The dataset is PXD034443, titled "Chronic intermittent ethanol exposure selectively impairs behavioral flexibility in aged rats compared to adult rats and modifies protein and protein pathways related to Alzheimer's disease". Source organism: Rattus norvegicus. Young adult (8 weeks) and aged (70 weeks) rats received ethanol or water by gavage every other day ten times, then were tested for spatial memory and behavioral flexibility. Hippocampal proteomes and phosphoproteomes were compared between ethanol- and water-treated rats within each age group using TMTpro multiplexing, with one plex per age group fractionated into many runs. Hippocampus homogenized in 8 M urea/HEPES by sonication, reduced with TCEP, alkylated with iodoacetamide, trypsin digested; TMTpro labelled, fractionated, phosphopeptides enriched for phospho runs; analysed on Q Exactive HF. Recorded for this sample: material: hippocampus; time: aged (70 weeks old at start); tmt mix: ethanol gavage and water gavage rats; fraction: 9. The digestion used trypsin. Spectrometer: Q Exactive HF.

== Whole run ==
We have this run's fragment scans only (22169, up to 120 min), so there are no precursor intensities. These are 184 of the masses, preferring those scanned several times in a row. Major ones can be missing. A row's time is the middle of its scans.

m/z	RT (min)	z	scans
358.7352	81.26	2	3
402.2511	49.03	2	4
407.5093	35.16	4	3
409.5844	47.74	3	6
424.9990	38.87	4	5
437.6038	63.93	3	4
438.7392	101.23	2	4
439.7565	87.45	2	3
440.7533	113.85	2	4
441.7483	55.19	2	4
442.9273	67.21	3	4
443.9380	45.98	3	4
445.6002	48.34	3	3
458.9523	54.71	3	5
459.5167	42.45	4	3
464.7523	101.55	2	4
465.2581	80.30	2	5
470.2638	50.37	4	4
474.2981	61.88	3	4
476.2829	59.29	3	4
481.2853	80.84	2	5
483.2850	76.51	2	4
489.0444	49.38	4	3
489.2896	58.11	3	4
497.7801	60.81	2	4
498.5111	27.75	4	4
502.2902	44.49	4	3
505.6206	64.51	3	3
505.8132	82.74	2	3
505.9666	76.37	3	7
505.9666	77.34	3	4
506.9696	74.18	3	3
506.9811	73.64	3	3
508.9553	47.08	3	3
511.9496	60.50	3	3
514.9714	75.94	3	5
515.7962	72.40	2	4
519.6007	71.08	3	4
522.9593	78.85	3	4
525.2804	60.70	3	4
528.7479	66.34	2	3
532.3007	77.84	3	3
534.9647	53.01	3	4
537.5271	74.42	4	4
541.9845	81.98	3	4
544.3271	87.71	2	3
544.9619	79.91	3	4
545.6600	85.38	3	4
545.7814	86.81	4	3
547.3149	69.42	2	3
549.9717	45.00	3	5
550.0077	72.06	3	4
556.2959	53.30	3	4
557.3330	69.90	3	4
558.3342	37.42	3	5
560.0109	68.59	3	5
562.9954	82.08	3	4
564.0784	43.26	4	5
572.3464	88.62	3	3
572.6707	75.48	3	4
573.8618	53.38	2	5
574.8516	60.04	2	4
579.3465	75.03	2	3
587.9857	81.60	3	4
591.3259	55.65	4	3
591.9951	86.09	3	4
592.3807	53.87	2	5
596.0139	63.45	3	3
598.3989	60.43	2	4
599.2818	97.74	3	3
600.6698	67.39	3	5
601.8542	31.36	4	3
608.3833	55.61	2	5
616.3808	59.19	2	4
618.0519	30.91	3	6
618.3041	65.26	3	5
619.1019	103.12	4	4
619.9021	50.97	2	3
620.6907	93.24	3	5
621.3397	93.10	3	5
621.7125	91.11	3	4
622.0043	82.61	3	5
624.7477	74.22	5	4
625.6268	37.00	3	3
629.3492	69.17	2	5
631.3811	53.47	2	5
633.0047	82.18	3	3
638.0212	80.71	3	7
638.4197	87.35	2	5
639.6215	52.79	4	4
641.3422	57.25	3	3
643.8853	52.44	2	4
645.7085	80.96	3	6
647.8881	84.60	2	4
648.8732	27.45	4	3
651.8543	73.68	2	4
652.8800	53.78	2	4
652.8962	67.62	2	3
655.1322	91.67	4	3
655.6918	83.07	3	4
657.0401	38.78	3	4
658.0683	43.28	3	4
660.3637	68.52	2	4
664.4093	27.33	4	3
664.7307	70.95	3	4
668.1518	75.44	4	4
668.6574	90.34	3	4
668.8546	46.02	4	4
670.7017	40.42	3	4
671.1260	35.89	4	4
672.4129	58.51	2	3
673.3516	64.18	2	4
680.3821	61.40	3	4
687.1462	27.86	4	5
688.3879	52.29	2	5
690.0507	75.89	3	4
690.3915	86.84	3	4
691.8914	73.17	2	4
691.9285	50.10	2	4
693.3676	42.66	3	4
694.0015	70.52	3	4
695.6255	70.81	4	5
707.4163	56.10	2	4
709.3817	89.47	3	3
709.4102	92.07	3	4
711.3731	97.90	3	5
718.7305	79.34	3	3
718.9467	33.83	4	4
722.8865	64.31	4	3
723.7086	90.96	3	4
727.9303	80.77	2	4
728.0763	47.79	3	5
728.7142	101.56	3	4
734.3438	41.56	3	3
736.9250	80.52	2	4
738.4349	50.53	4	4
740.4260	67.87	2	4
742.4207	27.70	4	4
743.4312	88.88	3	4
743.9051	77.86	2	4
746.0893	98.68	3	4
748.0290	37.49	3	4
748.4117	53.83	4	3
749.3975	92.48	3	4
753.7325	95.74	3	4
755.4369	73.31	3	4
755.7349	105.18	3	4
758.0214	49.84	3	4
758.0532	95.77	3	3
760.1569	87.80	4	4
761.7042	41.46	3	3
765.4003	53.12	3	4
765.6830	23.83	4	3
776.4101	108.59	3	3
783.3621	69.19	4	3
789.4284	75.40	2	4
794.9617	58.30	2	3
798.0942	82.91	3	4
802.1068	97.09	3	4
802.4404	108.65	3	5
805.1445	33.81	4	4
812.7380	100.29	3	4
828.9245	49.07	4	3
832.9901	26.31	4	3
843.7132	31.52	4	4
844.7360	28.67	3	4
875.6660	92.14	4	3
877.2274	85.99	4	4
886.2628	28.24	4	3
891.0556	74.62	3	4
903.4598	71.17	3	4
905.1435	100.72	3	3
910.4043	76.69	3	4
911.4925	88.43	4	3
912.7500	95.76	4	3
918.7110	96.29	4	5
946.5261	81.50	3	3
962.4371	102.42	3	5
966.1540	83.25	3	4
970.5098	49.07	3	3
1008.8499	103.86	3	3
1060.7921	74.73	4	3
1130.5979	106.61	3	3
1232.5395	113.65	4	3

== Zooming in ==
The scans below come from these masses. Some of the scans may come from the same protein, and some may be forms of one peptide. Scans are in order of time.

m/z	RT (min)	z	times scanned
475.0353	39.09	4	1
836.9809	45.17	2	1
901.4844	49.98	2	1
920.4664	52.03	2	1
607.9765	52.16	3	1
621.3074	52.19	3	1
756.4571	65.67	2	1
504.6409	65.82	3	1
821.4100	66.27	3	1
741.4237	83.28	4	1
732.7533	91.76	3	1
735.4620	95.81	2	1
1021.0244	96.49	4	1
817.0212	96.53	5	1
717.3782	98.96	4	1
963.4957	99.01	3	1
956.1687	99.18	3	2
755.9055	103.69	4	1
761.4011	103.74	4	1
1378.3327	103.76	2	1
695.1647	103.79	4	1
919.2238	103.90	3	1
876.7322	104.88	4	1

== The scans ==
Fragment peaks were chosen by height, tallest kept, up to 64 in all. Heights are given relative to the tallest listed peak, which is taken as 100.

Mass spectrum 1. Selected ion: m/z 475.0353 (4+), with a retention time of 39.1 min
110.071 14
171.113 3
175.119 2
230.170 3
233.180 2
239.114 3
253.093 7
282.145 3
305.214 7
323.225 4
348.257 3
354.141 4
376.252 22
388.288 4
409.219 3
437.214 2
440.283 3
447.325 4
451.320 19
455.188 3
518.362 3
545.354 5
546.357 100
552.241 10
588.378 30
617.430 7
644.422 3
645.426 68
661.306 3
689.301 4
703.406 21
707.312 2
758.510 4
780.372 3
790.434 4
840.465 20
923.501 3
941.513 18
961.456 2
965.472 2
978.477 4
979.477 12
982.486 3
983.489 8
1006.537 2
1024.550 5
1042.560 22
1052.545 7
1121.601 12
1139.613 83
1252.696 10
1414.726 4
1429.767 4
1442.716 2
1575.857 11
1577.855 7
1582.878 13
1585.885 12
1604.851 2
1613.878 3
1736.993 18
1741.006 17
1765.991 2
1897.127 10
First choice: (+304.21)-QIFGQNFIPPK(+304.21), probability 90%
Labelled peaks: 305.214 cleaved tag | 451.320 y1 | 518.362 a2 | 546.357 b2 | 645.426 y3 | 758.510 y4 | 1121.601 b7-H2O | 1139.613 b7 | 1252.696 b8 | 1429.767 b10-NH3 | 1897.127 parent

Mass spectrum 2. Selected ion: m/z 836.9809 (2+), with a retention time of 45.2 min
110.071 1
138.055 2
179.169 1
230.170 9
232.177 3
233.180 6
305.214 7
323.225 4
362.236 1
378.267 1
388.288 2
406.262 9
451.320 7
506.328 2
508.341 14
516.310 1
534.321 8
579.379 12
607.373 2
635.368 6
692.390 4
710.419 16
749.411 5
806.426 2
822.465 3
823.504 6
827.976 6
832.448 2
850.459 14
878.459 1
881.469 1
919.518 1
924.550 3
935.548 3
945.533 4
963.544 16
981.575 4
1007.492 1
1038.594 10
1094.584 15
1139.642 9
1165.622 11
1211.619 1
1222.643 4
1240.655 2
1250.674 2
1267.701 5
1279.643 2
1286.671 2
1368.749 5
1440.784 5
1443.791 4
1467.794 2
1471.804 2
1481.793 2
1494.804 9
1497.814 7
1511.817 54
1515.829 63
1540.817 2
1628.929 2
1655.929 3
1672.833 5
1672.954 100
First choice: (+304.21)-TQTGGTIMAGK(+304.21), probability 99%
Labelled peaks: 305.214 cleaved tag | 378.267 a1 | 406.262 b1 | 451.320 y1 | 506.328 a2 | 508.341 y2 | 516.310 b2-H2O | 534.321 b2 | 579.379 y3 | 607.373 a3 | 635.368 b3 | 692.390 b4 | 710.419 y4 | 749.411 b5 | 822.465 a6 | 823.504 y5 | 827.976 parent-H2O^2 | 832.448 b6-H2O | 850.459 b6 | 924.550 y6 | 935.548 a7 | 945.533 b7-H2O | 963.544 b7 | 981.575 y7 | 1038.594 y8 | 1094.584 b8 | 1139.642 y9 | 1165.622 b9 | 1222.643 b10 | 1250.674 y10-NH3 | 1267.701 y10 | 1672.954 parent

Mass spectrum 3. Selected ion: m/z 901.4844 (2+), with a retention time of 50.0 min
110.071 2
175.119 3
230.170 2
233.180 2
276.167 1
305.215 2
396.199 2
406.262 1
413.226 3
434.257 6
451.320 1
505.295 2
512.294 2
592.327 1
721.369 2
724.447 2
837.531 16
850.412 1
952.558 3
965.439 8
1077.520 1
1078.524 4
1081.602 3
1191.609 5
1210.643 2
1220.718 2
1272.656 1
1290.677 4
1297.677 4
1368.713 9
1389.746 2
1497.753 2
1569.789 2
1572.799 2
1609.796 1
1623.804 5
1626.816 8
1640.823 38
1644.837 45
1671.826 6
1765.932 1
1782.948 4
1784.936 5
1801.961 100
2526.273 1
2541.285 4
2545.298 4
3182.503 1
First choice: (+304.21)-EASEEDLLVVHTR, probability 99%
Labelled peaks: 110.071 H immonium | 175.119 y1 | 276.167 y2 | 305.215 cleaved tag | 396.199 y3-NH3 | 406.262 a1 | 413.226 y3 | 434.257 b1 | 505.295 b2 | 512.294 y4 | 592.327 b3 | 721.369 b4 | 724.447 y6 | 837.531 y7 | 850.412 b5 | 952.558 y8 | 965.439 b6 | 1078.524 b7 | 1081.602 y9 | 1191.609 b8 | 1210.643 y10 | 1272.656 b9-H2O | 1290.677 b9 | 1297.677 y11 | 1368.713 y12 | 1389.746 b10 | 1801.961 parent

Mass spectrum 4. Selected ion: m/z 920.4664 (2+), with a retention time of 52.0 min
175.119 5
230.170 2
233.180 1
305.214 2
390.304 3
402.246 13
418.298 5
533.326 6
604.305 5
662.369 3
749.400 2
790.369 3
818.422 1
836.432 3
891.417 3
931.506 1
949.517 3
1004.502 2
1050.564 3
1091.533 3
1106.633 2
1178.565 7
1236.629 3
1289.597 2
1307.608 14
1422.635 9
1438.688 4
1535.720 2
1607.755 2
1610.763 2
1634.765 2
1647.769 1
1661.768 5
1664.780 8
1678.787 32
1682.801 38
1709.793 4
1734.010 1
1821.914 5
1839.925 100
First choice: (+304.21)-IDESSLTGESDQVR, probability 99%
Labelled peaks: 175.119 y1 | 305.214 cleaved tag | 390.304 a1 | 402.246 y3 | 418.298 b1 | 533.326 b2 | 604.305 y5 | 662.369 b3 | 749.400 b4 | 790.369 y7 | 818.422 b5-H2O | 836.432 b5 | 891.417 y8 | 931.506 b6-H2O | 949.517 b6 | 1004.502 y9 | 1050.564 b7 | 1091.533 y10 | 1178.565 y11 | 1236.629 b9 | 1289.597 y12-H2O | 1307.608 y12 | 1422.635 y13 | 1438.688 b11 | 1839.925 parent

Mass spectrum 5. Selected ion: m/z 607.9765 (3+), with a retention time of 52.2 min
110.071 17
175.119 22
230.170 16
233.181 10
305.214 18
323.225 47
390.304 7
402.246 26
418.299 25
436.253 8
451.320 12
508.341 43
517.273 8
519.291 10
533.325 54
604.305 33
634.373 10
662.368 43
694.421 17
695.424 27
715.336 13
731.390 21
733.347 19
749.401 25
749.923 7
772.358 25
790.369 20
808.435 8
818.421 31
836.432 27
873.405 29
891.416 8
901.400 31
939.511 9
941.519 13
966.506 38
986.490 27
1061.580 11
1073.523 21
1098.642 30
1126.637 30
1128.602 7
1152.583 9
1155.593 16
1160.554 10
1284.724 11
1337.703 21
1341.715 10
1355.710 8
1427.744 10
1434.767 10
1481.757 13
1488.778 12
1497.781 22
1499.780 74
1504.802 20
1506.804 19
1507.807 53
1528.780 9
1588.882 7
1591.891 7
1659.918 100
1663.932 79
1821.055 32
Relative to scan 4, the neutral mass is about 18.01 Da lighter. Shared peaks include that scan's b2, b3, b4, b5, y1, y3, y5 and y7. Moved by the same mass: scan 4's y8 to 873.405, y9 to 986.490, y10 to 1073.523, y11 to 1160.554.
First choice: (+304.21)-IDESSLT(-18.01)GESDQVR, probability 80%
Labelled peaks: 175.119 y1 | 305.214 cleaved tag | 390.304 a1 | 402.246 y3 | 418.299 b1 | 517.273 y4 | 533.325 b2 | 604.305 y5 | 634.373 a3 | 662.368 b3 | 715.336 y6-H2O | 731.390 b4-H2O | 733.347 y6 | 749.401 b4 | 772.358 y7-H2O | 790.369 y7 | 808.435 a5 | 818.421 b5-H2O | 836.432 b5 | 873.405 y8 | 986.490 y9 | 1073.523 y10 | 1160.554 y11

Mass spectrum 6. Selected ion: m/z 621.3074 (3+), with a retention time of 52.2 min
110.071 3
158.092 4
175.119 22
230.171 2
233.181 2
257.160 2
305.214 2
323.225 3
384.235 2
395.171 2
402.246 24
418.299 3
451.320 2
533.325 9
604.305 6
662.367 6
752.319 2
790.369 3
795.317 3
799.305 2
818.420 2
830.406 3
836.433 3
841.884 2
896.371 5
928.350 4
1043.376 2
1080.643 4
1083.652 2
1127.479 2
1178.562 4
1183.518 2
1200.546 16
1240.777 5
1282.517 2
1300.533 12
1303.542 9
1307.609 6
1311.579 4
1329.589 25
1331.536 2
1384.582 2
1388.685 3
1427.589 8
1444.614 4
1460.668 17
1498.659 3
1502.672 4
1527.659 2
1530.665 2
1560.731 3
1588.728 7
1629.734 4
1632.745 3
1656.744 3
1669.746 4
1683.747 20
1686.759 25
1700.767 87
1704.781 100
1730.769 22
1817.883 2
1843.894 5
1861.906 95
First choice: unidentified

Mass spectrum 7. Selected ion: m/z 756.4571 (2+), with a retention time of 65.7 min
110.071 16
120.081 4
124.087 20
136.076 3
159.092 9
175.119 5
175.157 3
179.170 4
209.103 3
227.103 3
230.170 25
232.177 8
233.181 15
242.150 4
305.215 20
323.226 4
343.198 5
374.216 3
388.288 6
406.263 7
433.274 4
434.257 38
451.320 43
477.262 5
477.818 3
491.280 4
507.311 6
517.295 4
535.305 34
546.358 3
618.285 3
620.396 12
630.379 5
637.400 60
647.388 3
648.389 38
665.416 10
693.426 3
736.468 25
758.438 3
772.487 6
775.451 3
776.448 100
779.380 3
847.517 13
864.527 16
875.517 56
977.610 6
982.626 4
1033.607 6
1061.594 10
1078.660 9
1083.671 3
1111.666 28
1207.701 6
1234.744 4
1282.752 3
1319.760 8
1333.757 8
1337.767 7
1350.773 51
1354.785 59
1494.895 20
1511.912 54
First choice: (+304.21)-ETLQVWK(+304.21), probability 50%; (+304.21)-ETIQVWK(+304.21), probability 50%
These differ only by I and L, which have the same mass.
Labelled peaks for the first candidate: 159.092 W immonium | 242.150 internal-LQ | 305.215 cleaved tag | 343.198 internal-TLQ | 406.263 a1 | 434.257 b1 | 451.320 y1 | 507.311 a2 | 517.295 b2-H2O | 535.305 b2 | 620.396 a3 | 630.379 b3-H2O | 637.400 y2 | 648.389 b3 | 736.468 y3 | 758.438 b4-H2O | 776.448 b4 | 847.517 a5 | 864.527 y4 | 875.517 b5 | 977.610 y5 | 1033.607 a6 | 1061.594 b6 | 1078.660 y6 | 1511.912 parent

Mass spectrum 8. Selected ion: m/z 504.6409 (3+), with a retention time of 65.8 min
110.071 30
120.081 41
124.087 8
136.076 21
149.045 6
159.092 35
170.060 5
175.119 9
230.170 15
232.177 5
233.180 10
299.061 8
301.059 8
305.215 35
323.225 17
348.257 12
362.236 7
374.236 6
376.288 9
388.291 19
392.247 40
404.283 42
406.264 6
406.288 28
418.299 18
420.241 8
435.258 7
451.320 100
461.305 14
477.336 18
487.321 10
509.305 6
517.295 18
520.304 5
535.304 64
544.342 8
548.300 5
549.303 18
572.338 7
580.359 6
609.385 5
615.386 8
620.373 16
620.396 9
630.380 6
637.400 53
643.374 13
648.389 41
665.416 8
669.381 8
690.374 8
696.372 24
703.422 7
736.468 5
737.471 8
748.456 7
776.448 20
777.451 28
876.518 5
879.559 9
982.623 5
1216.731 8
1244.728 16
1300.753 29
First choice: (+304.21)-ETLQVWK(+304.21), probability 45%; (+304.21)-ETIQVWK(+304.21), probability 45%
These differ only by I and L, which have the same mass.
Labelled peaks for the first candidate: 159.092 W immonium | 305.215 cleaved tag | 406.264 a1 | 451.320 y1 | 517.295 b2-H2O | 535.304 b2 | 620.373 y2-NH3 | 620.396 a3 | 630.380 b3-H2O | 637.400 y2 | 648.389 b3 | 736.468 y3 | 748.456 a4 | 776.448 b4

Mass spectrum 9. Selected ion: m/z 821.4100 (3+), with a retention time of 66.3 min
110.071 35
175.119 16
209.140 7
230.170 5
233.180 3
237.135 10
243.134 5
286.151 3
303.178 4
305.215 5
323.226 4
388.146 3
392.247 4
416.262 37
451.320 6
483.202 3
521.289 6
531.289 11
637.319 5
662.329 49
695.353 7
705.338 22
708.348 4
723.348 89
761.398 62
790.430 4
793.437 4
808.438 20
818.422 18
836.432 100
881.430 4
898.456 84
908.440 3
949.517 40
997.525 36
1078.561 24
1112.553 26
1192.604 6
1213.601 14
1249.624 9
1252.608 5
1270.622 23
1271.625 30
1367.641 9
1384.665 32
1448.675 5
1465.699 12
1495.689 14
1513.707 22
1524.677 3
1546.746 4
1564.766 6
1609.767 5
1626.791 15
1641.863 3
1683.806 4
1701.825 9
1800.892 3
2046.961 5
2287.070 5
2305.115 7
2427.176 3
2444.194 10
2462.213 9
First choice: (+304.21)-SEDSILENGTDVHVMDLQR, probability 99%
Labelled peaks: 110.071 H immonium | 175.119 y1 | 209.140 internal-VH-CO | 237.135 internal-VH | 243.134 internal-LE | 286.151 y2-NH3 | 303.178 y2 | 305.215 cleaved tag | 388.146 internal-NGTD | 392.247 b1 | 416.262 y3 | 483.202 internal-HVMD | 521.289 b2 | 531.289 y4 | 662.329 y5 | 695.353 a4 | 705.338 b4-H2O | 723.348 b4 | 761.398 y6 | 808.438 a5 | 818.422 b5-H2O | 836.432 b5 | 881.430 y7-NH3 | 898.456 y7 | 949.517 b6 | 997.525 y8 | 1078.561 b7 | 1112.553 y9 | 1192.604 b8 | 1213.601 y10 | 1249.624 b9 | 1252.608 y11-H2O | 1270.622 y11 | 1271.625 y11 13C | 1367.641 y12-NH3 | 1384.665 y12 | 1448.675 b11-NH3 | 1465.699 b11 | 1495.689 y13-H2O | 1513.707 y13 | 1546.746 b12-H2O | 1564.766 b12 | 1609.767 y14-NH3 | 1626.791 y14 | 1683.806 b13-H2O | 1701.825 b13 | 1800.892 b14 | 2046.961 b16 | 2462.213 parent

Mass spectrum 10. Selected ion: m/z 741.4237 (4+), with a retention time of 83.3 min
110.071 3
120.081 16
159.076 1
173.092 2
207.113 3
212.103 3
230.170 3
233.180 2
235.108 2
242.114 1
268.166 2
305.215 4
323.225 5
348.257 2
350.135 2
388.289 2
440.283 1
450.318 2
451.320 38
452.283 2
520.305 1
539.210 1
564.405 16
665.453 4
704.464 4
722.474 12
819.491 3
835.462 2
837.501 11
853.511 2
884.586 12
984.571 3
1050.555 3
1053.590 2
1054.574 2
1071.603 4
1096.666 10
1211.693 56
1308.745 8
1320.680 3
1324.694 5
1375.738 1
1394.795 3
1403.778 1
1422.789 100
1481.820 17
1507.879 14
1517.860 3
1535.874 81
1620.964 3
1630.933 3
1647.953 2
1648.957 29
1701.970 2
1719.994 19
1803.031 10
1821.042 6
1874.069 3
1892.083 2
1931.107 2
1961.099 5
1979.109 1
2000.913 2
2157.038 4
First choice: (+304.21)-FK(+304.21)PDDPNLLATASFDGTIK(+304.21), probability 99%
Labelled peaks: 120.081 F immonium | 159.076 internal-AS | 173.092 internal-AT | 207.113 internal-SF-CO | 212.103 internal-PN | 235.108 internal-SF | 305.215 cleaved tag | 350.135 internal-SFD | 451.320 y1 | 452.283 b1 | 539.210 internal-PDDPN | 564.405 y2 | 665.453 y3 | 704.464 y4-H2O | 722.474 y4 | 819.491 y5-H2O | 837.501 y5 | 884.586 b2 | 984.571 y6 | 1053.590 y7-H2O | 1054.574 y7-NH3 | 1071.603 y7 | 1096.666 b4 | 1211.693 b5 | 1308.745 b6 | 1394.795 a7 | 1422.789 b7 | 1507.879 a8 | 1517.860 b8-H2O | 1535.874 b8 | 1620.964 a9 | 1630.933 b9-H2O | 1648.957 b9 | 1701.970 b10-H2O | 1719.994 b10 | 1803.031 b11-H2O | 1821.042 b11 | 1874.069 b12-H2O | 1892.083 b12 | 1961.099 b13-H2O | 1979.109 b13

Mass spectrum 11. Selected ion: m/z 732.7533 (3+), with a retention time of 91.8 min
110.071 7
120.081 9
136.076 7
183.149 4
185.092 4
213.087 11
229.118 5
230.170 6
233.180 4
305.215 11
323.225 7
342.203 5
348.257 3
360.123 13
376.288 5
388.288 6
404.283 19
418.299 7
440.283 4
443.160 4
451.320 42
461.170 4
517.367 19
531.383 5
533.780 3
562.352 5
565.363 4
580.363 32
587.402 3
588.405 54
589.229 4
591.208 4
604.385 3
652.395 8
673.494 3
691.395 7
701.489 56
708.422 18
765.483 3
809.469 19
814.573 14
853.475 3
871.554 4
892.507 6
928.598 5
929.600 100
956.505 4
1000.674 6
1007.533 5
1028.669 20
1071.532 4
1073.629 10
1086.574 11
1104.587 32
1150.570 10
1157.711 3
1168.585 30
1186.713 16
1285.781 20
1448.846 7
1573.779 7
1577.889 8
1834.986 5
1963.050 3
First choice: (+304.21)-VLALLDVPDM(+15.99)TQEK(+304.21), probability 99%
Labelled peaks: 185.092 internal-PD-CO | 213.087 internal-PD | 229.118 internal-LD | 305.215 cleaved tag | 342.203 internal-LLD | 360.123 internal-PDM(+15.99) | 376.288 a1 | 404.283 b1 | 451.320 y1 | 461.170 internal-PDM(+15.99)T | 517.367 b2 | 562.352 y2-H2O | 580.363 y2 | 588.405 b3 | 589.229 internal-PDM(+15.99)TQ | 673.494 a4 | 691.395 y3-NH3 | 701.489 b4 | 708.422 y3 | 809.469 y4 | 814.573 b5 | 892.507 y5-CH4SO | 929.600 b6 | 956.505 y5 | 1000.674 a7 | 1007.533 y6-CH4SO | 1028.669 b7 | 1071.532 y6 | 1104.587 y7-CH4SO | 1150.570 y7-H2O | 1168.585 y7

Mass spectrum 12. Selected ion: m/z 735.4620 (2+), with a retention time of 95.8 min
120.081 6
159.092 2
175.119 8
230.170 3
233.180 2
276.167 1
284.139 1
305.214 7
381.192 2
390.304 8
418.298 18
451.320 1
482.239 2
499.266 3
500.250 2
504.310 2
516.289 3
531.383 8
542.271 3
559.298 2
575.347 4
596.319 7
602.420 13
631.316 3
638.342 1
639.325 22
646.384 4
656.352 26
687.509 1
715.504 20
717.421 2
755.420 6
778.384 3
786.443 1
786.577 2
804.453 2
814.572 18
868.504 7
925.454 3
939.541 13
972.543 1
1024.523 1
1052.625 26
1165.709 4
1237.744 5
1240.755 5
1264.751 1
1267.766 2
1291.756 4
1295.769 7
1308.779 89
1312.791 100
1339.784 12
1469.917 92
First choice: (+304.21)-ILALVPPWTR, probability 99%
Labelled peaks: 159.092 W immonium | 175.119 y1 | 276.167 y2 | 305.214 cleaved tag | 381.192 internal-PPW | 390.304 a1 | 418.298 b1 | 482.239 internal-PPWT | 531.383 b2 | 542.271 y4-NH3 | 559.298 y4 | 602.420 b3 | 638.342 y5-H2O | 639.325 y5-NH3 | 656.352 y5 | 687.509 a4 | 715.504 b4 | 755.420 y6 | 786.577 a5 | 814.572 b5 | 868.504 y7 | 939.541 y8 | 1052.625 y9 | 1469.917 parent

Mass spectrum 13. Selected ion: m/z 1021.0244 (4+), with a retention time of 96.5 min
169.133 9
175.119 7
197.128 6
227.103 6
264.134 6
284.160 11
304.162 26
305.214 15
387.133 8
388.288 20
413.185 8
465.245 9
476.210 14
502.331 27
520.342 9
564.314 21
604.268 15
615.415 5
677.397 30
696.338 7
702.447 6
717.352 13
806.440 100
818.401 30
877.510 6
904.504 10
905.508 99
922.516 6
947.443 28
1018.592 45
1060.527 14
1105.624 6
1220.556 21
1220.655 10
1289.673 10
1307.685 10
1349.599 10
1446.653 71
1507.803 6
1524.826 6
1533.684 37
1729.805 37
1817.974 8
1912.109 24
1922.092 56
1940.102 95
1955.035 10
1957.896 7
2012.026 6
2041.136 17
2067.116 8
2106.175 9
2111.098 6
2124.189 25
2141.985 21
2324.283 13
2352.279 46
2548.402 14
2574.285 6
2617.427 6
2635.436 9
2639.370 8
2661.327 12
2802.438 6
First choice: (+304.21)-C(+57.02)VLEVISDSLSK(+304.21)PSPMPVSPEC(+57.02)LETLQGDER, probability 99%
Labelled peaks: 169.133 internal-PV-CO | 175.119 y1 | 197.128 internal-PV | 227.103 internal-PE | 284.160 internal-PVS | 304.162 y2 | 305.214 cleaved tag | 387.133 internal-PEC(+57.02) | 413.185 internal-PSPM | 465.245 b1 | 476.210 y4 | 502.331 internal-SK(+304.21)-H2O | 520.342 internal-SK(+304.21) | 564.314 b2 | 604.268 y5 | 677.397 b3 | 717.352 y6 | 806.440 b4 | 818.401 y7 | 877.510 a5 | 905.508 b5 | 947.443 y8 | 1018.592 b6 | 1060.527 y9 | 1105.624 b7 | 1220.556 y10 | 1220.655 b8 | 1289.673 b9-H2O | 1307.685 b9 | 1349.599 y11 | 1446.653 y12 | 1507.803 b11 | 1533.684 y13 | 1729.805 y15 | 1912.109 a12 | 1922.092 b12-H2O | 1940.102 b12 | 1957.896 y17 | 2106.175 b14-H2O | 2124.189 b14 | 2141.985 y19 | 2324.283 a16 | 2352.279 b16 | 2548.402 b18 | 2574.285 y20 | 2617.427 b19-H2O | 2635.436 b19 | 2661.327 y21

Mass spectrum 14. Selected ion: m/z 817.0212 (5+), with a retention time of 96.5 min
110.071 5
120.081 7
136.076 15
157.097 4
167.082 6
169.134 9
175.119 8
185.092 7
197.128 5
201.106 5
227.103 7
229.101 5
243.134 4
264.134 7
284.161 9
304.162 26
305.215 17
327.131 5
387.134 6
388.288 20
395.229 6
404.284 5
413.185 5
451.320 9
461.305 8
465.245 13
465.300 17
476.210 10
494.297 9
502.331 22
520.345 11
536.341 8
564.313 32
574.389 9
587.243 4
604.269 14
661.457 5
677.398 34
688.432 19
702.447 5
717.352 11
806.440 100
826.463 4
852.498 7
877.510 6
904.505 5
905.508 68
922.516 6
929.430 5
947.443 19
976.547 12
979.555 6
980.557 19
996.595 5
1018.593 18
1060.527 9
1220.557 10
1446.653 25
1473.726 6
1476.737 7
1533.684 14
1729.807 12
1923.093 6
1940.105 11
The same neutral mass as scan 13, in a different charge state and at about the same time. The peaks in common include that scan's y5, y6, y8, y9, y10, y12, y13 and y15.
First choice: (+304.21)-C(+57.02)VLEVISDSLSK(+304.21)PSPMPVSPEC(+57.02)LETLQGDER, probability 99%
Labelled peaks: 157.097 internal-PS-CO | 167.082 internal-PS-H2O | 169.134 internal-PV-CO | 175.119 y1 | 185.092 internal-PS | 197.128 internal-PV | 201.106 internal-PM-CO | 227.103 internal-PE | 229.101 internal-PM | 243.134 internal-LE | 284.161 internal-PVS | 304.162 y2 | 305.215 cleaved tag | 387.134 internal-PEC(+57.02) | 413.185 internal-PSPM | 465.245 b1 | 476.210 y4 | 502.331 internal-SK(+304.21)-H2O | 520.345 internal-SK(+304.21) | 564.313 b2 | 587.243 y5-NH3 | 604.269 y5 | 677.398 b3 | 717.352 y6 | 806.440 b4 | 877.510 a5 | 905.508 b5 | 929.430 y8-H2O | 947.443 y8 | 1018.593 b6 | 1060.527 y9 | 1220.557 y10 | 1446.653 y12 | 1533.684 y13 | 1729.807 y15 | 1940.105 b12

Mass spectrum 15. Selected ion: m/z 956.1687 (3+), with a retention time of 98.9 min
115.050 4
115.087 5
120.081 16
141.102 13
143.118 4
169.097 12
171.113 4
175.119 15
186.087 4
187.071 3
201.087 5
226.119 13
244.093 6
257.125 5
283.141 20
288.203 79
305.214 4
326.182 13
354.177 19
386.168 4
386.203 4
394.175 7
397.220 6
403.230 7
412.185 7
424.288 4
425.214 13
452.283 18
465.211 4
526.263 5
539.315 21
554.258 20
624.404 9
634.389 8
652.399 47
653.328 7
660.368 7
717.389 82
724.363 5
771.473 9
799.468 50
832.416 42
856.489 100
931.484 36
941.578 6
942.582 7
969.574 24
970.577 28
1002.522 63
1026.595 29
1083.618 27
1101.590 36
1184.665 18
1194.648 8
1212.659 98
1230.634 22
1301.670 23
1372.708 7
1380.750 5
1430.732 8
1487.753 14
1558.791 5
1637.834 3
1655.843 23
First choice: (+304.21)-FSLFGLGGEPAGGAAEVAVDGGTVDLR, probability 99%
Labelled peaks: 115.050 internal-GG | 120.081 F immonium | 141.102 internal-PA-CO | 143.118 internal-GL-CO | 169.097 internal-PA | 171.113 internal-GL | 175.119 y1 | 186.087 internal-AGG | 187.071 internal-GE | 201.087 internal-AE | 226.119 internal-PAG | 244.093 internal-GGE | 257.125 internal-AGGA | 283.141 internal-PAGG | 288.203 y2 | 305.214 cleaved tag | 354.177 internal-PAGGA | 386.203 y3-NH3 | 403.230 y3 | 424.288 a1 | 425.214 internal-PAGGAA | 452.283 b1 | 539.315 b2 | 624.404 a3 | 634.389 b3-H2O | 652.399 b3 | 660.368 y6 | 717.389 y7 | 771.473 a4 | 799.468 b4 | 832.416 y8 | 856.489 b5 | 931.484 y9 | 941.578 a6 | 969.574 b6 | 970.577 b6 13C | 1002.522 y10 | 1026.595 b7 | 1083.618 b8 | 1101.590 y11 | 1184.665 a9 | 1194.648 b9-H2O | 1212.659 b9 | 1230.634 y12 | 1301.670 y13 | 1372.708 y14 | 1380.750 b11

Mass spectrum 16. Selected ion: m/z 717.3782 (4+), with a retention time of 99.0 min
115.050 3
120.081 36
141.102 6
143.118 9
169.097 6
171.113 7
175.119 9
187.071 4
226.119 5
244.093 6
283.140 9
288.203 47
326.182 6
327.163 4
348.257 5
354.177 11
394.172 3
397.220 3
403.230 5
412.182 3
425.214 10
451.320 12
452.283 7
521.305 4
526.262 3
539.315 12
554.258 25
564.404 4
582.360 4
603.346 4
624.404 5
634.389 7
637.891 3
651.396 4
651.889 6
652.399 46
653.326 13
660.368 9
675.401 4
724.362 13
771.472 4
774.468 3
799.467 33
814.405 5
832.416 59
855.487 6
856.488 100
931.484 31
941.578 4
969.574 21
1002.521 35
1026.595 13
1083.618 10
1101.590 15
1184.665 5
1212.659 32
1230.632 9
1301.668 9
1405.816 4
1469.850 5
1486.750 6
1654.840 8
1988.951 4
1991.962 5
Same neutral mass as scan 15, at another charge and at about the same time. Shared peaks include that scan's y3, y6, y8, y9, y10, y11, y12 and y13.
First choice: (+304.21)-FSLFGLGGEPAGGAAEVAVDGGTVDLR, probability 99%
Labelled peaks: 115.050 internal-GG | 120.081 F immonium | 141.102 internal-PA-CO | 143.118 internal-GL-CO | 169.097 internal-PA | 171.113 internal-GL | 175.119 y1 | 187.071 internal-GE | 226.119 internal-PAG | 244.093 internal-GGE | 283.140 internal-PAGG | 288.203 y2 | 354.177 internal-PAGGA | 403.230 y3 | 425.214 internal-PAGGAA | 452.283 b1 | 521.305 b2-H2O | 539.315 b2 | 603.346 y5 | 624.404 a3 | 634.389 b3-H2O | 652.399 b3 | 660.368 y6 | 771.472 a4 | 799.467 b4 | 814.405 y8-H2O | 832.416 y8 | 856.488 b5 | 931.484 y9 | 941.578 a6 | 969.574 b6 | 1002.521 y10 | 1026.595 b7 | 1083.618 b8 | 1101.590 y11 | 1184.665 a9 | 1212.659 b9 | 1230.632 y12 | 1301.668 y13 | 1486.750 y16 | 1654.840 y18

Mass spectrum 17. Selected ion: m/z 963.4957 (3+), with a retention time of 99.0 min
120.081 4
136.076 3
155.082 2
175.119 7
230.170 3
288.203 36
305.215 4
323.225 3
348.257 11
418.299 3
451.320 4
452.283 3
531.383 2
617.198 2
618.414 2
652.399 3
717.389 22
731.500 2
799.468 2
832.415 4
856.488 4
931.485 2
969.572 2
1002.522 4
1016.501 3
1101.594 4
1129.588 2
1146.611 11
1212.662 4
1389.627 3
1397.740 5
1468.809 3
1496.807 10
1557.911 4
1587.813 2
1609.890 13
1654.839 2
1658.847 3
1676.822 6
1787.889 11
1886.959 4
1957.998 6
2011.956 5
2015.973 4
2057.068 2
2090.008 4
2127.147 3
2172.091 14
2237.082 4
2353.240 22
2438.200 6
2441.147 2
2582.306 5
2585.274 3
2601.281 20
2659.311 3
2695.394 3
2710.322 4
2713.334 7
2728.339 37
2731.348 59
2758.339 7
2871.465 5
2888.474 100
Relative to scan 15, the neutral mass is about 21.98 Da heavier. Recurring here: scan 15's b6, y1, y2, y7, y8, y9, y10 and y11.
First choice: (+304.21)-FSLFGLGGEPAGGAAEVAVDGGTVDLR + a sodium ion in place of a proton (+21.982 Da) (site open), probability 90%
Labelled peaks: 120.081 F immonium | 175.119 y1 | 288.203 y2 | 305.215 cleaved tag | 452.283 b1 | 652.399 b3 | 717.389 y7 | 799.468 b4 | 832.415 y8 | 856.488 b5 | 931.485 y9 | 969.572 b6 | 1002.522 y10 | 1101.594 y11 | 1587.813 b14 | 1654.839 y18 | 1658.847 b15 | 1787.889 b16 | 1886.959 b17 | 1957.998 b18 | 2015.973 y22-NH3 | 2057.068 b19 | 2090.008 y23 | 2172.091 b20 | 2237.082 y24 | 2601.281 b25 | 2888.474 parent

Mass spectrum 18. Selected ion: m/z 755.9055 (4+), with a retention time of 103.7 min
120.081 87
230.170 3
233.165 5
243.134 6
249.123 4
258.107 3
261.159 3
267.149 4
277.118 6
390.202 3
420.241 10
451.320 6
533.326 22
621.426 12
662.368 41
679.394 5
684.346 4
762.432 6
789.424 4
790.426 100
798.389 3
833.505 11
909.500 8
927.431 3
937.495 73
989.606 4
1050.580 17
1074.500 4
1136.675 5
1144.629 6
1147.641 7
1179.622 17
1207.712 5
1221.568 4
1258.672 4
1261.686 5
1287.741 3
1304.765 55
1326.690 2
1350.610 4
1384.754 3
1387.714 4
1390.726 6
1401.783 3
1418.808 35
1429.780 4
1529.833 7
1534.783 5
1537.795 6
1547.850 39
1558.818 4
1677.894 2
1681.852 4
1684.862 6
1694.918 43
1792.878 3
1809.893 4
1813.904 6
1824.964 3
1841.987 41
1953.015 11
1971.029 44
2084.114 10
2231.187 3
First choice: (+304.21)-DIEQFIEFFENPAFRPDGLK(+304.21), probability 99%
Labelled peaks: 120.081 F immonium | 233.165 internal-FI-CO | 243.134 internal-IE | 249.123 internal-EF-CO | 258.107 internal-EQ | 261.159 internal-FI | 277.118 internal-EF | 390.202 internal-FIE | 420.241 b1 | 451.320 y1 | 533.326 b2 | 621.426 y3 | 662.368 b3 | 684.346 internal-PAFRPD | 762.432 a4 | 790.426 b4 | 833.505 y5 | 909.500 a5 | 937.495 b5 | 989.606 y6 | 1050.580 b6 | 1136.675 y7 | 1179.622 b7 | 1207.712 y8 | 1287.741 y9-NH3 | 1304.765 y9 | 1326.690 b8 | 1401.783 y10-NH3 | 1418.808 y10 | 1529.833 y11-H2O | 1547.850 y11 | 1677.894 y12-NH3 | 1694.918 y12 | 1813.904 b12 | 1824.964 y13-NH3 | 1841.987 y13 | 1953.015 y14-H2O | 1971.029 y14 | 2084.114 y15 | 2231.187 y16

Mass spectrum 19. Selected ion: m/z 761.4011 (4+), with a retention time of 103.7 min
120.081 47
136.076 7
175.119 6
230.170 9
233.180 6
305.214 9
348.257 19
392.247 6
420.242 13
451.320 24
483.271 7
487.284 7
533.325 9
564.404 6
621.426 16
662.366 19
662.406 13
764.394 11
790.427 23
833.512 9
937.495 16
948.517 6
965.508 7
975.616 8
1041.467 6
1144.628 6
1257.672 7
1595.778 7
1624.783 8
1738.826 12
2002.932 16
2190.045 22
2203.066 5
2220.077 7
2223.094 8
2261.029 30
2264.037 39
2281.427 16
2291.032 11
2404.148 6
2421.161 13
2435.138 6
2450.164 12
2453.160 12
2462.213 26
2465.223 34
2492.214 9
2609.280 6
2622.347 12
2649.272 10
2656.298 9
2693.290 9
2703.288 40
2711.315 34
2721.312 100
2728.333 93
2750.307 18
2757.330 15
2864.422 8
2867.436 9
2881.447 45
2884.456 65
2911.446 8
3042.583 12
Compared with scan 18, this peptide measures about 21.98 Da heavier. Recurring here: that scan's b1, b2, b3, b4, b5, y1, y3 and y5.
First choice: (+304.21)-DIEQFIEFFENPAFRPDGLK(+304.21) with a sodium ion in place of a proton (+21.982 Da); the site is not settled, probability 90%
Labelled peaks: 120.081 F immonium | 305.214 cleaved tag | 392.247 a1 | 420.242 b1 | 451.320 y1 | 533.325 b2 | 564.404 y2 | 621.426 y3 | 662.366 b3 | 790.427 b4 | 833.512 y5 | 937.495 b5 | 1624.783 b10 | 1738.826 b11 | 2404.148 b17-H2O | 3042.583 parent

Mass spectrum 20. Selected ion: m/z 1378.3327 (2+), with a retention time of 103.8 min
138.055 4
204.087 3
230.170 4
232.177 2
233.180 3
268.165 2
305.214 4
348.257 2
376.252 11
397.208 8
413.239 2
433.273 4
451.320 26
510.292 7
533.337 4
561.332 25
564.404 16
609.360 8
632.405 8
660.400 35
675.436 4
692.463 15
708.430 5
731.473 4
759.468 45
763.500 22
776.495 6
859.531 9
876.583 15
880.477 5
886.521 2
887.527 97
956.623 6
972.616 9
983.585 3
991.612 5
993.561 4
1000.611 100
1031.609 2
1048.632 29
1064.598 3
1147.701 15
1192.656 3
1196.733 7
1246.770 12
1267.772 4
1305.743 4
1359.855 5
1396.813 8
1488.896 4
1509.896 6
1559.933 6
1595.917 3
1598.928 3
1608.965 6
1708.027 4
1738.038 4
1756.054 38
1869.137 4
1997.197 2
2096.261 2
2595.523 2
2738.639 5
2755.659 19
First choice: (+304.21)-AGQVVQIPVAEIVVGDIAQIK(+304.21), probability 99%
Labelled peaks: 268.165 internal-PVA | 305.214 cleaved tag | 348.257 a1 | 376.252 b1 | 397.208 internal-PVAE | 413.239 internal-VAEI | 433.273 b2 | 451.320 y1 | 510.292 internal-PVAEI | 533.337 a3 | 561.332 b3 | 564.404 y2 | 609.360 internal-PVAEIV | 632.405 a4 | 660.400 b4 | 675.436 y3-NH3 | 692.463 y3 | 731.473 a5 | 759.468 b5 | 763.500 y4 | 859.531 a6 | 876.583 y5 | 887.527 b6 | 972.616 a7 | 983.585 b7-NH3 | 991.612 y6 | 1000.611 b7 | 1031.609 y7-NH3 | 1048.632 y7 | 1147.701 y8 | 1196.733 b9 | 1246.770 y9 | 1267.772 b10 | 1359.855 y10 | 1396.813 b11 | 1488.896 y11 | 1509.896 b12 | 1559.933 y12 | 1608.965 b13 | 1708.027 b14 | 1738.038 y14-H2O | 1756.054 y14 | 1869.137 y15 | 1997.197 y16 | 2096.261 y17 | 2755.659 parent

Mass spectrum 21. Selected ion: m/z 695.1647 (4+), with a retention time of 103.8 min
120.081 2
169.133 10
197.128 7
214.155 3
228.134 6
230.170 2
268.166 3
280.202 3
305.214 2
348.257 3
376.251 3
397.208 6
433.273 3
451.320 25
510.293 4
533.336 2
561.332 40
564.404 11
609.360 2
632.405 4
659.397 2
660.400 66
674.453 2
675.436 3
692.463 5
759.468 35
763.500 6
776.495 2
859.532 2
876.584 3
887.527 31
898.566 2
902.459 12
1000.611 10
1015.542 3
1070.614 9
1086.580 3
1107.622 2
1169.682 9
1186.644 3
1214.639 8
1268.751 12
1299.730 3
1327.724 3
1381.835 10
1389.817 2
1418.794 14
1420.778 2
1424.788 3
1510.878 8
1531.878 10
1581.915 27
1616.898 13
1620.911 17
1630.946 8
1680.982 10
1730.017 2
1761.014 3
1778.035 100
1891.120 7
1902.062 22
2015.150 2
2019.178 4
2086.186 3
Against scan 20, this peptide measures about 21.98 Da heavier. The peaks in common include that scan's b5, b6, b7, y1, y2, y3, y4 and y5. Shifted by that mass: that scan's b11 to 1418.794, b12 to 1531.878, b13 to 1630.946, b14 to 1730.017, y11 to 1510.878.
First choice: (+304.21)-AGQVVQIPVAEIVVGDIAQIK(+304.21) plus a sodium ion in place of a proton (+21.982 Da), site not determined, probability 90%
Labelled peaks: 169.133 internal-PV-CO | 197.128 internal-PV | 228.134 internal-QV | 268.166 internal-PVA | 305.214 cleaved tag | 348.257 a1 | 376.251 b1 | 433.273 b2 | 451.320 y1 | 533.336 a3 | 561.332 b3 | 564.404 y2 | 632.405 a4 | 660.400 b4 | 674.453 y3-H2O | 675.436 y3-NH3 | 692.463 y3 | 759.468 b5 | 763.500 y4 | 859.532 a6 | 876.584 y5 | 887.527 b6 | 1000.611 b7 | 1418.794 b11 | 1510.878 y11 | 1531.878 b12 | 1581.915 y12 | 1630.946 b13 | 1680.982 y13 | 1730.017 b14 | 1761.014 y14-NH3 | 1778.035 y14 | 1891.120 y15 | 1902.062 b16 | 2015.150 b17 | 2019.178 y16 | 2086.186 b18

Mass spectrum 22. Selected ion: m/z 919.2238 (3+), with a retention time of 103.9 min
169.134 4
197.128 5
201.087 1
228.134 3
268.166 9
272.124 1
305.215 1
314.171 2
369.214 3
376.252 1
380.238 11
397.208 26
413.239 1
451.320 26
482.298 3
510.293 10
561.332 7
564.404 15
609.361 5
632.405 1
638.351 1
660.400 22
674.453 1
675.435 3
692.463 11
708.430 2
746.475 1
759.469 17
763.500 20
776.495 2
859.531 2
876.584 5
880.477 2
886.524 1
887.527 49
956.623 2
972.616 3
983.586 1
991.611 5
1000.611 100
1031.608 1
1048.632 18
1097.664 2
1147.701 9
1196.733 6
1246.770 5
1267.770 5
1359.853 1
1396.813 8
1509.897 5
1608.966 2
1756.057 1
Same neutral mass as scan 20, in a different charge state and at about the same time. Recurring here: scan 20's y4, y5, y6, y7, y8, y9, y10 and y14.
First choice: (+304.21)-AGQVVQIPVAEIVVGDIAQIK(+304.21), probability 99%
Labelled peaks: 169.134 internal-PV-CO | 197.128 internal-PV | 201.087 internal-AE | 228.134 internal-QV | 268.166 internal-PVA | 272.124 internal-VGD | 305.215 cleaved tag | 314.171 internal-AEI | 376.252 b1 | 397.208 internal-PVAE | 413.239 internal-VAEI | 451.320 y1 | 510.293 internal-PVAEI | 561.332 b3 | 564.404 y2 | 609.361 internal-PVAEIV | 632.405 a4 | 660.400 b4 | 674.453 y3-H2O | 675.435 y3-NH3 | 692.463 y3 | 746.475 y4-NH3 | 759.469 b5 | 763.500 y4 | 859.531 a6 | 876.584 y5 | 887.527 b6 | 972.616 a7 | 983.586 b7-NH3 | 991.611 y6 | 1000.611 b7 | 1031.608 y7-NH3 | 1048.632 y7 | 1097.664 b8 | 1147.701 y8 | 1196.733 b9 | 1246.770 y9 | 1267.770 b10 | 1359.853 y10 | 1396.813 b11 | 1509.897 b12 | 1608.966 b13 | 1756.057 y14

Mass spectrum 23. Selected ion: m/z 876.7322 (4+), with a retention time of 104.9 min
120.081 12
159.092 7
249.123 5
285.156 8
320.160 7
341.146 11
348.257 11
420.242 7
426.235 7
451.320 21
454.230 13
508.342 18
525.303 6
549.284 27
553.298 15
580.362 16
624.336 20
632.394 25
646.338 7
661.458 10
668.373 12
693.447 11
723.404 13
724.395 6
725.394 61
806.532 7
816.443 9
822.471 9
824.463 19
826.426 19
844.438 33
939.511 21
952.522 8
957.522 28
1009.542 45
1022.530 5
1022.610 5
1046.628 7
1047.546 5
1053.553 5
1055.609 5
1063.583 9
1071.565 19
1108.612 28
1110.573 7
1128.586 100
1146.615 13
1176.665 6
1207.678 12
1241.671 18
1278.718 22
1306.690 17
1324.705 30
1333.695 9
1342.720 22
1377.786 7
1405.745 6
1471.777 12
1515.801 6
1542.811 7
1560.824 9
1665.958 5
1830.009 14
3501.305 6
First choice: (+304.21)-DEPPTLNGITFAIPDGALVAVVGQVGC(+57.02)GK(+304.21), probability 99%
Labelled peaks: 120.081 F immonium | 249.123 internal-TF | 285.156 internal-LNG | 320.160 internal-TFA | 341.146 internal-PDGA | 420.242 b1 | 426.235 internal-PTLN | 451.320 y1 | 454.230 internal-PDGAL | 508.342 y2 | 549.284 b2 | 553.298 internal-PDGALV | 646.338 b3 | 668.373 y3 | 725.394 y4 | 816.443 a5 | 824.463 y5 | 826.426 b5-H2O | 844.438 b5 | 939.511 b6-H2O | 952.522 y6 | 957.522 b6 | 1009.542 y7 | 1053.553 b7-H2O | 1071.565 b7 | 1108.612 y8 | 1110.573 b8-H2O | 1128.586 b8 | 1207.678 y9 | 1241.671 b9 | 1278.718 y10 | 1324.705 b10-H2O | 1342.720 b10 | 1377.786 y11 | 1471.777 b11-H2O | 1560.824 b12

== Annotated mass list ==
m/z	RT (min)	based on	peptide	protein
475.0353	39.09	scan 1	(+304.21)-QIFGQNFIPPK(+304.21)	Atp2b2
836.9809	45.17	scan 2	(+304.21)-TQTGGTIMAGK(+304.21)	Hdac11
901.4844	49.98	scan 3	(+304.21)-EASEEDLLVVHTR	Hdac11
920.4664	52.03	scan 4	(+304.21)-IDESSLTGESDQVR	Atp2b2
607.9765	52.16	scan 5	(+304.21)-IDESSLT(-18.01)GESDQVR (uncertain)	Atp2b2, if the peptide is right
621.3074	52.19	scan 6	unassigned	-
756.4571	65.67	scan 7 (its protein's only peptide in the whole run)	(+304.21)-ETLQVWK(+304.21) (I or L uncertain)	Renbp (rests on one peptide)
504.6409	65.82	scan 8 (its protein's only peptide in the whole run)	(+304.21)-ETLQVWK(+304.21) (I or L uncertain)	Renbp (rests on one peptide)
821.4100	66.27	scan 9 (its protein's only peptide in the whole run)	(+304.21)-SEDSILENGTDVHVMDLQR	Lrrfip1 (rests on one peptide)
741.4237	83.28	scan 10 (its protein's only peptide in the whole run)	(+304.21)-FK(+304.21)PDDPNLLATASFDGTIK(+304.21)	Wdr17 (rests on one peptide)
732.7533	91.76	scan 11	(+304.21)-VLALLDVPDM(+15.99)TQEK(+304.21)	Bpnt2
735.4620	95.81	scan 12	(+304.21)-ILALVPPWTR	Elp3
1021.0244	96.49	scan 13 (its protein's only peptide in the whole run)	(+304.21)-C(+57.02)VLEVISDSLSK(+304.21)PSPMPVSPEC(+57.02)LETLQGDER	Chga (rests on one peptide)
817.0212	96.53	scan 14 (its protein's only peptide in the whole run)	(+304.21)-C(+57.02)VLEVISDSLSK(+304.21)PSPMPVSPEC(+57.02)LETLQGDER	Chga (rests on one peptide)
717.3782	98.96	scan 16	(+304.21)-FSLFGLGGEPAGGAAEVAVDGGTVDLR	Bpnt2
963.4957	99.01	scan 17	(+304.21)-FSLFGLGGEPAGGAAEVAVDGGTVDLR with a sodium ion in place of a proton (+21.982 Da); the site is not settled	Bpnt2
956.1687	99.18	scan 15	(+304.21)-FSLFGLGGEPAGGAAEVAVDGGTVDLR	Bpnt2
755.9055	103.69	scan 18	(+304.21)-DIEQFIEFFENPAFRPDGLK(+304.21)	Elp3
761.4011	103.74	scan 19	(+304.21)-DIEQFIEFFENPAFRPDGLK(+304.21) with a sodium ion in place of a proton (+21.982 Da) (unlocalised)	Elp3
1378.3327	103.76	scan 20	(+304.21)-AGQVVQIPVAEIVVGDIAQIK(+304.21)	Atp2b2
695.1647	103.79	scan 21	(+304.21)-AGQVVQIPVAEIVVGDIAQIK(+304.21) with a sodium ion in place of a proton (+21.982 Da) (unlocalised)	Atp2b2
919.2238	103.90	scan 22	(+304.21)-AGQVVQIPVAEIVVGDIAQIK(+304.21)	Atp2b2
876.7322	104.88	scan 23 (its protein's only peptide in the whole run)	(+304.21)-DEPPTLNGITFAIPDGALVAVVGQVGC(+57.02)GK(+304.21)	Abcc1 (rests on one peptide)

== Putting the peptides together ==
- Scans 1, 4, 20, 21 and 22: 3 peptides of Plasma membrane calcium-transporting ATPase 2 (Atp2b2, P11506). These scans cover residues 80-90, 197-217 and 236-249 of its 1243 residues. Scan 5 may belong here too.
- Scans 2 and 3: 2 peptides of Histone deacetylase 11 (Hdac11, A0ABK0KYX2). These scans cover residues 154-166 and 205-215 of its 436 residues.
- Scans 11, 15, 16 and 17: 2 peptides of Golgi-resident adenosine 3',5'-bisphosphate 3'-phosphatase (Bpnt2, D4AD37). These scans cover residues 36-62 and 271-284 of its 356 residues.
- Scans 12, 18 and 19: 2 peptides of Elongator complex protein 3 (Elp3, D4ACM1). These scans cover residues 304-323 and 359-368 of its 554 residues.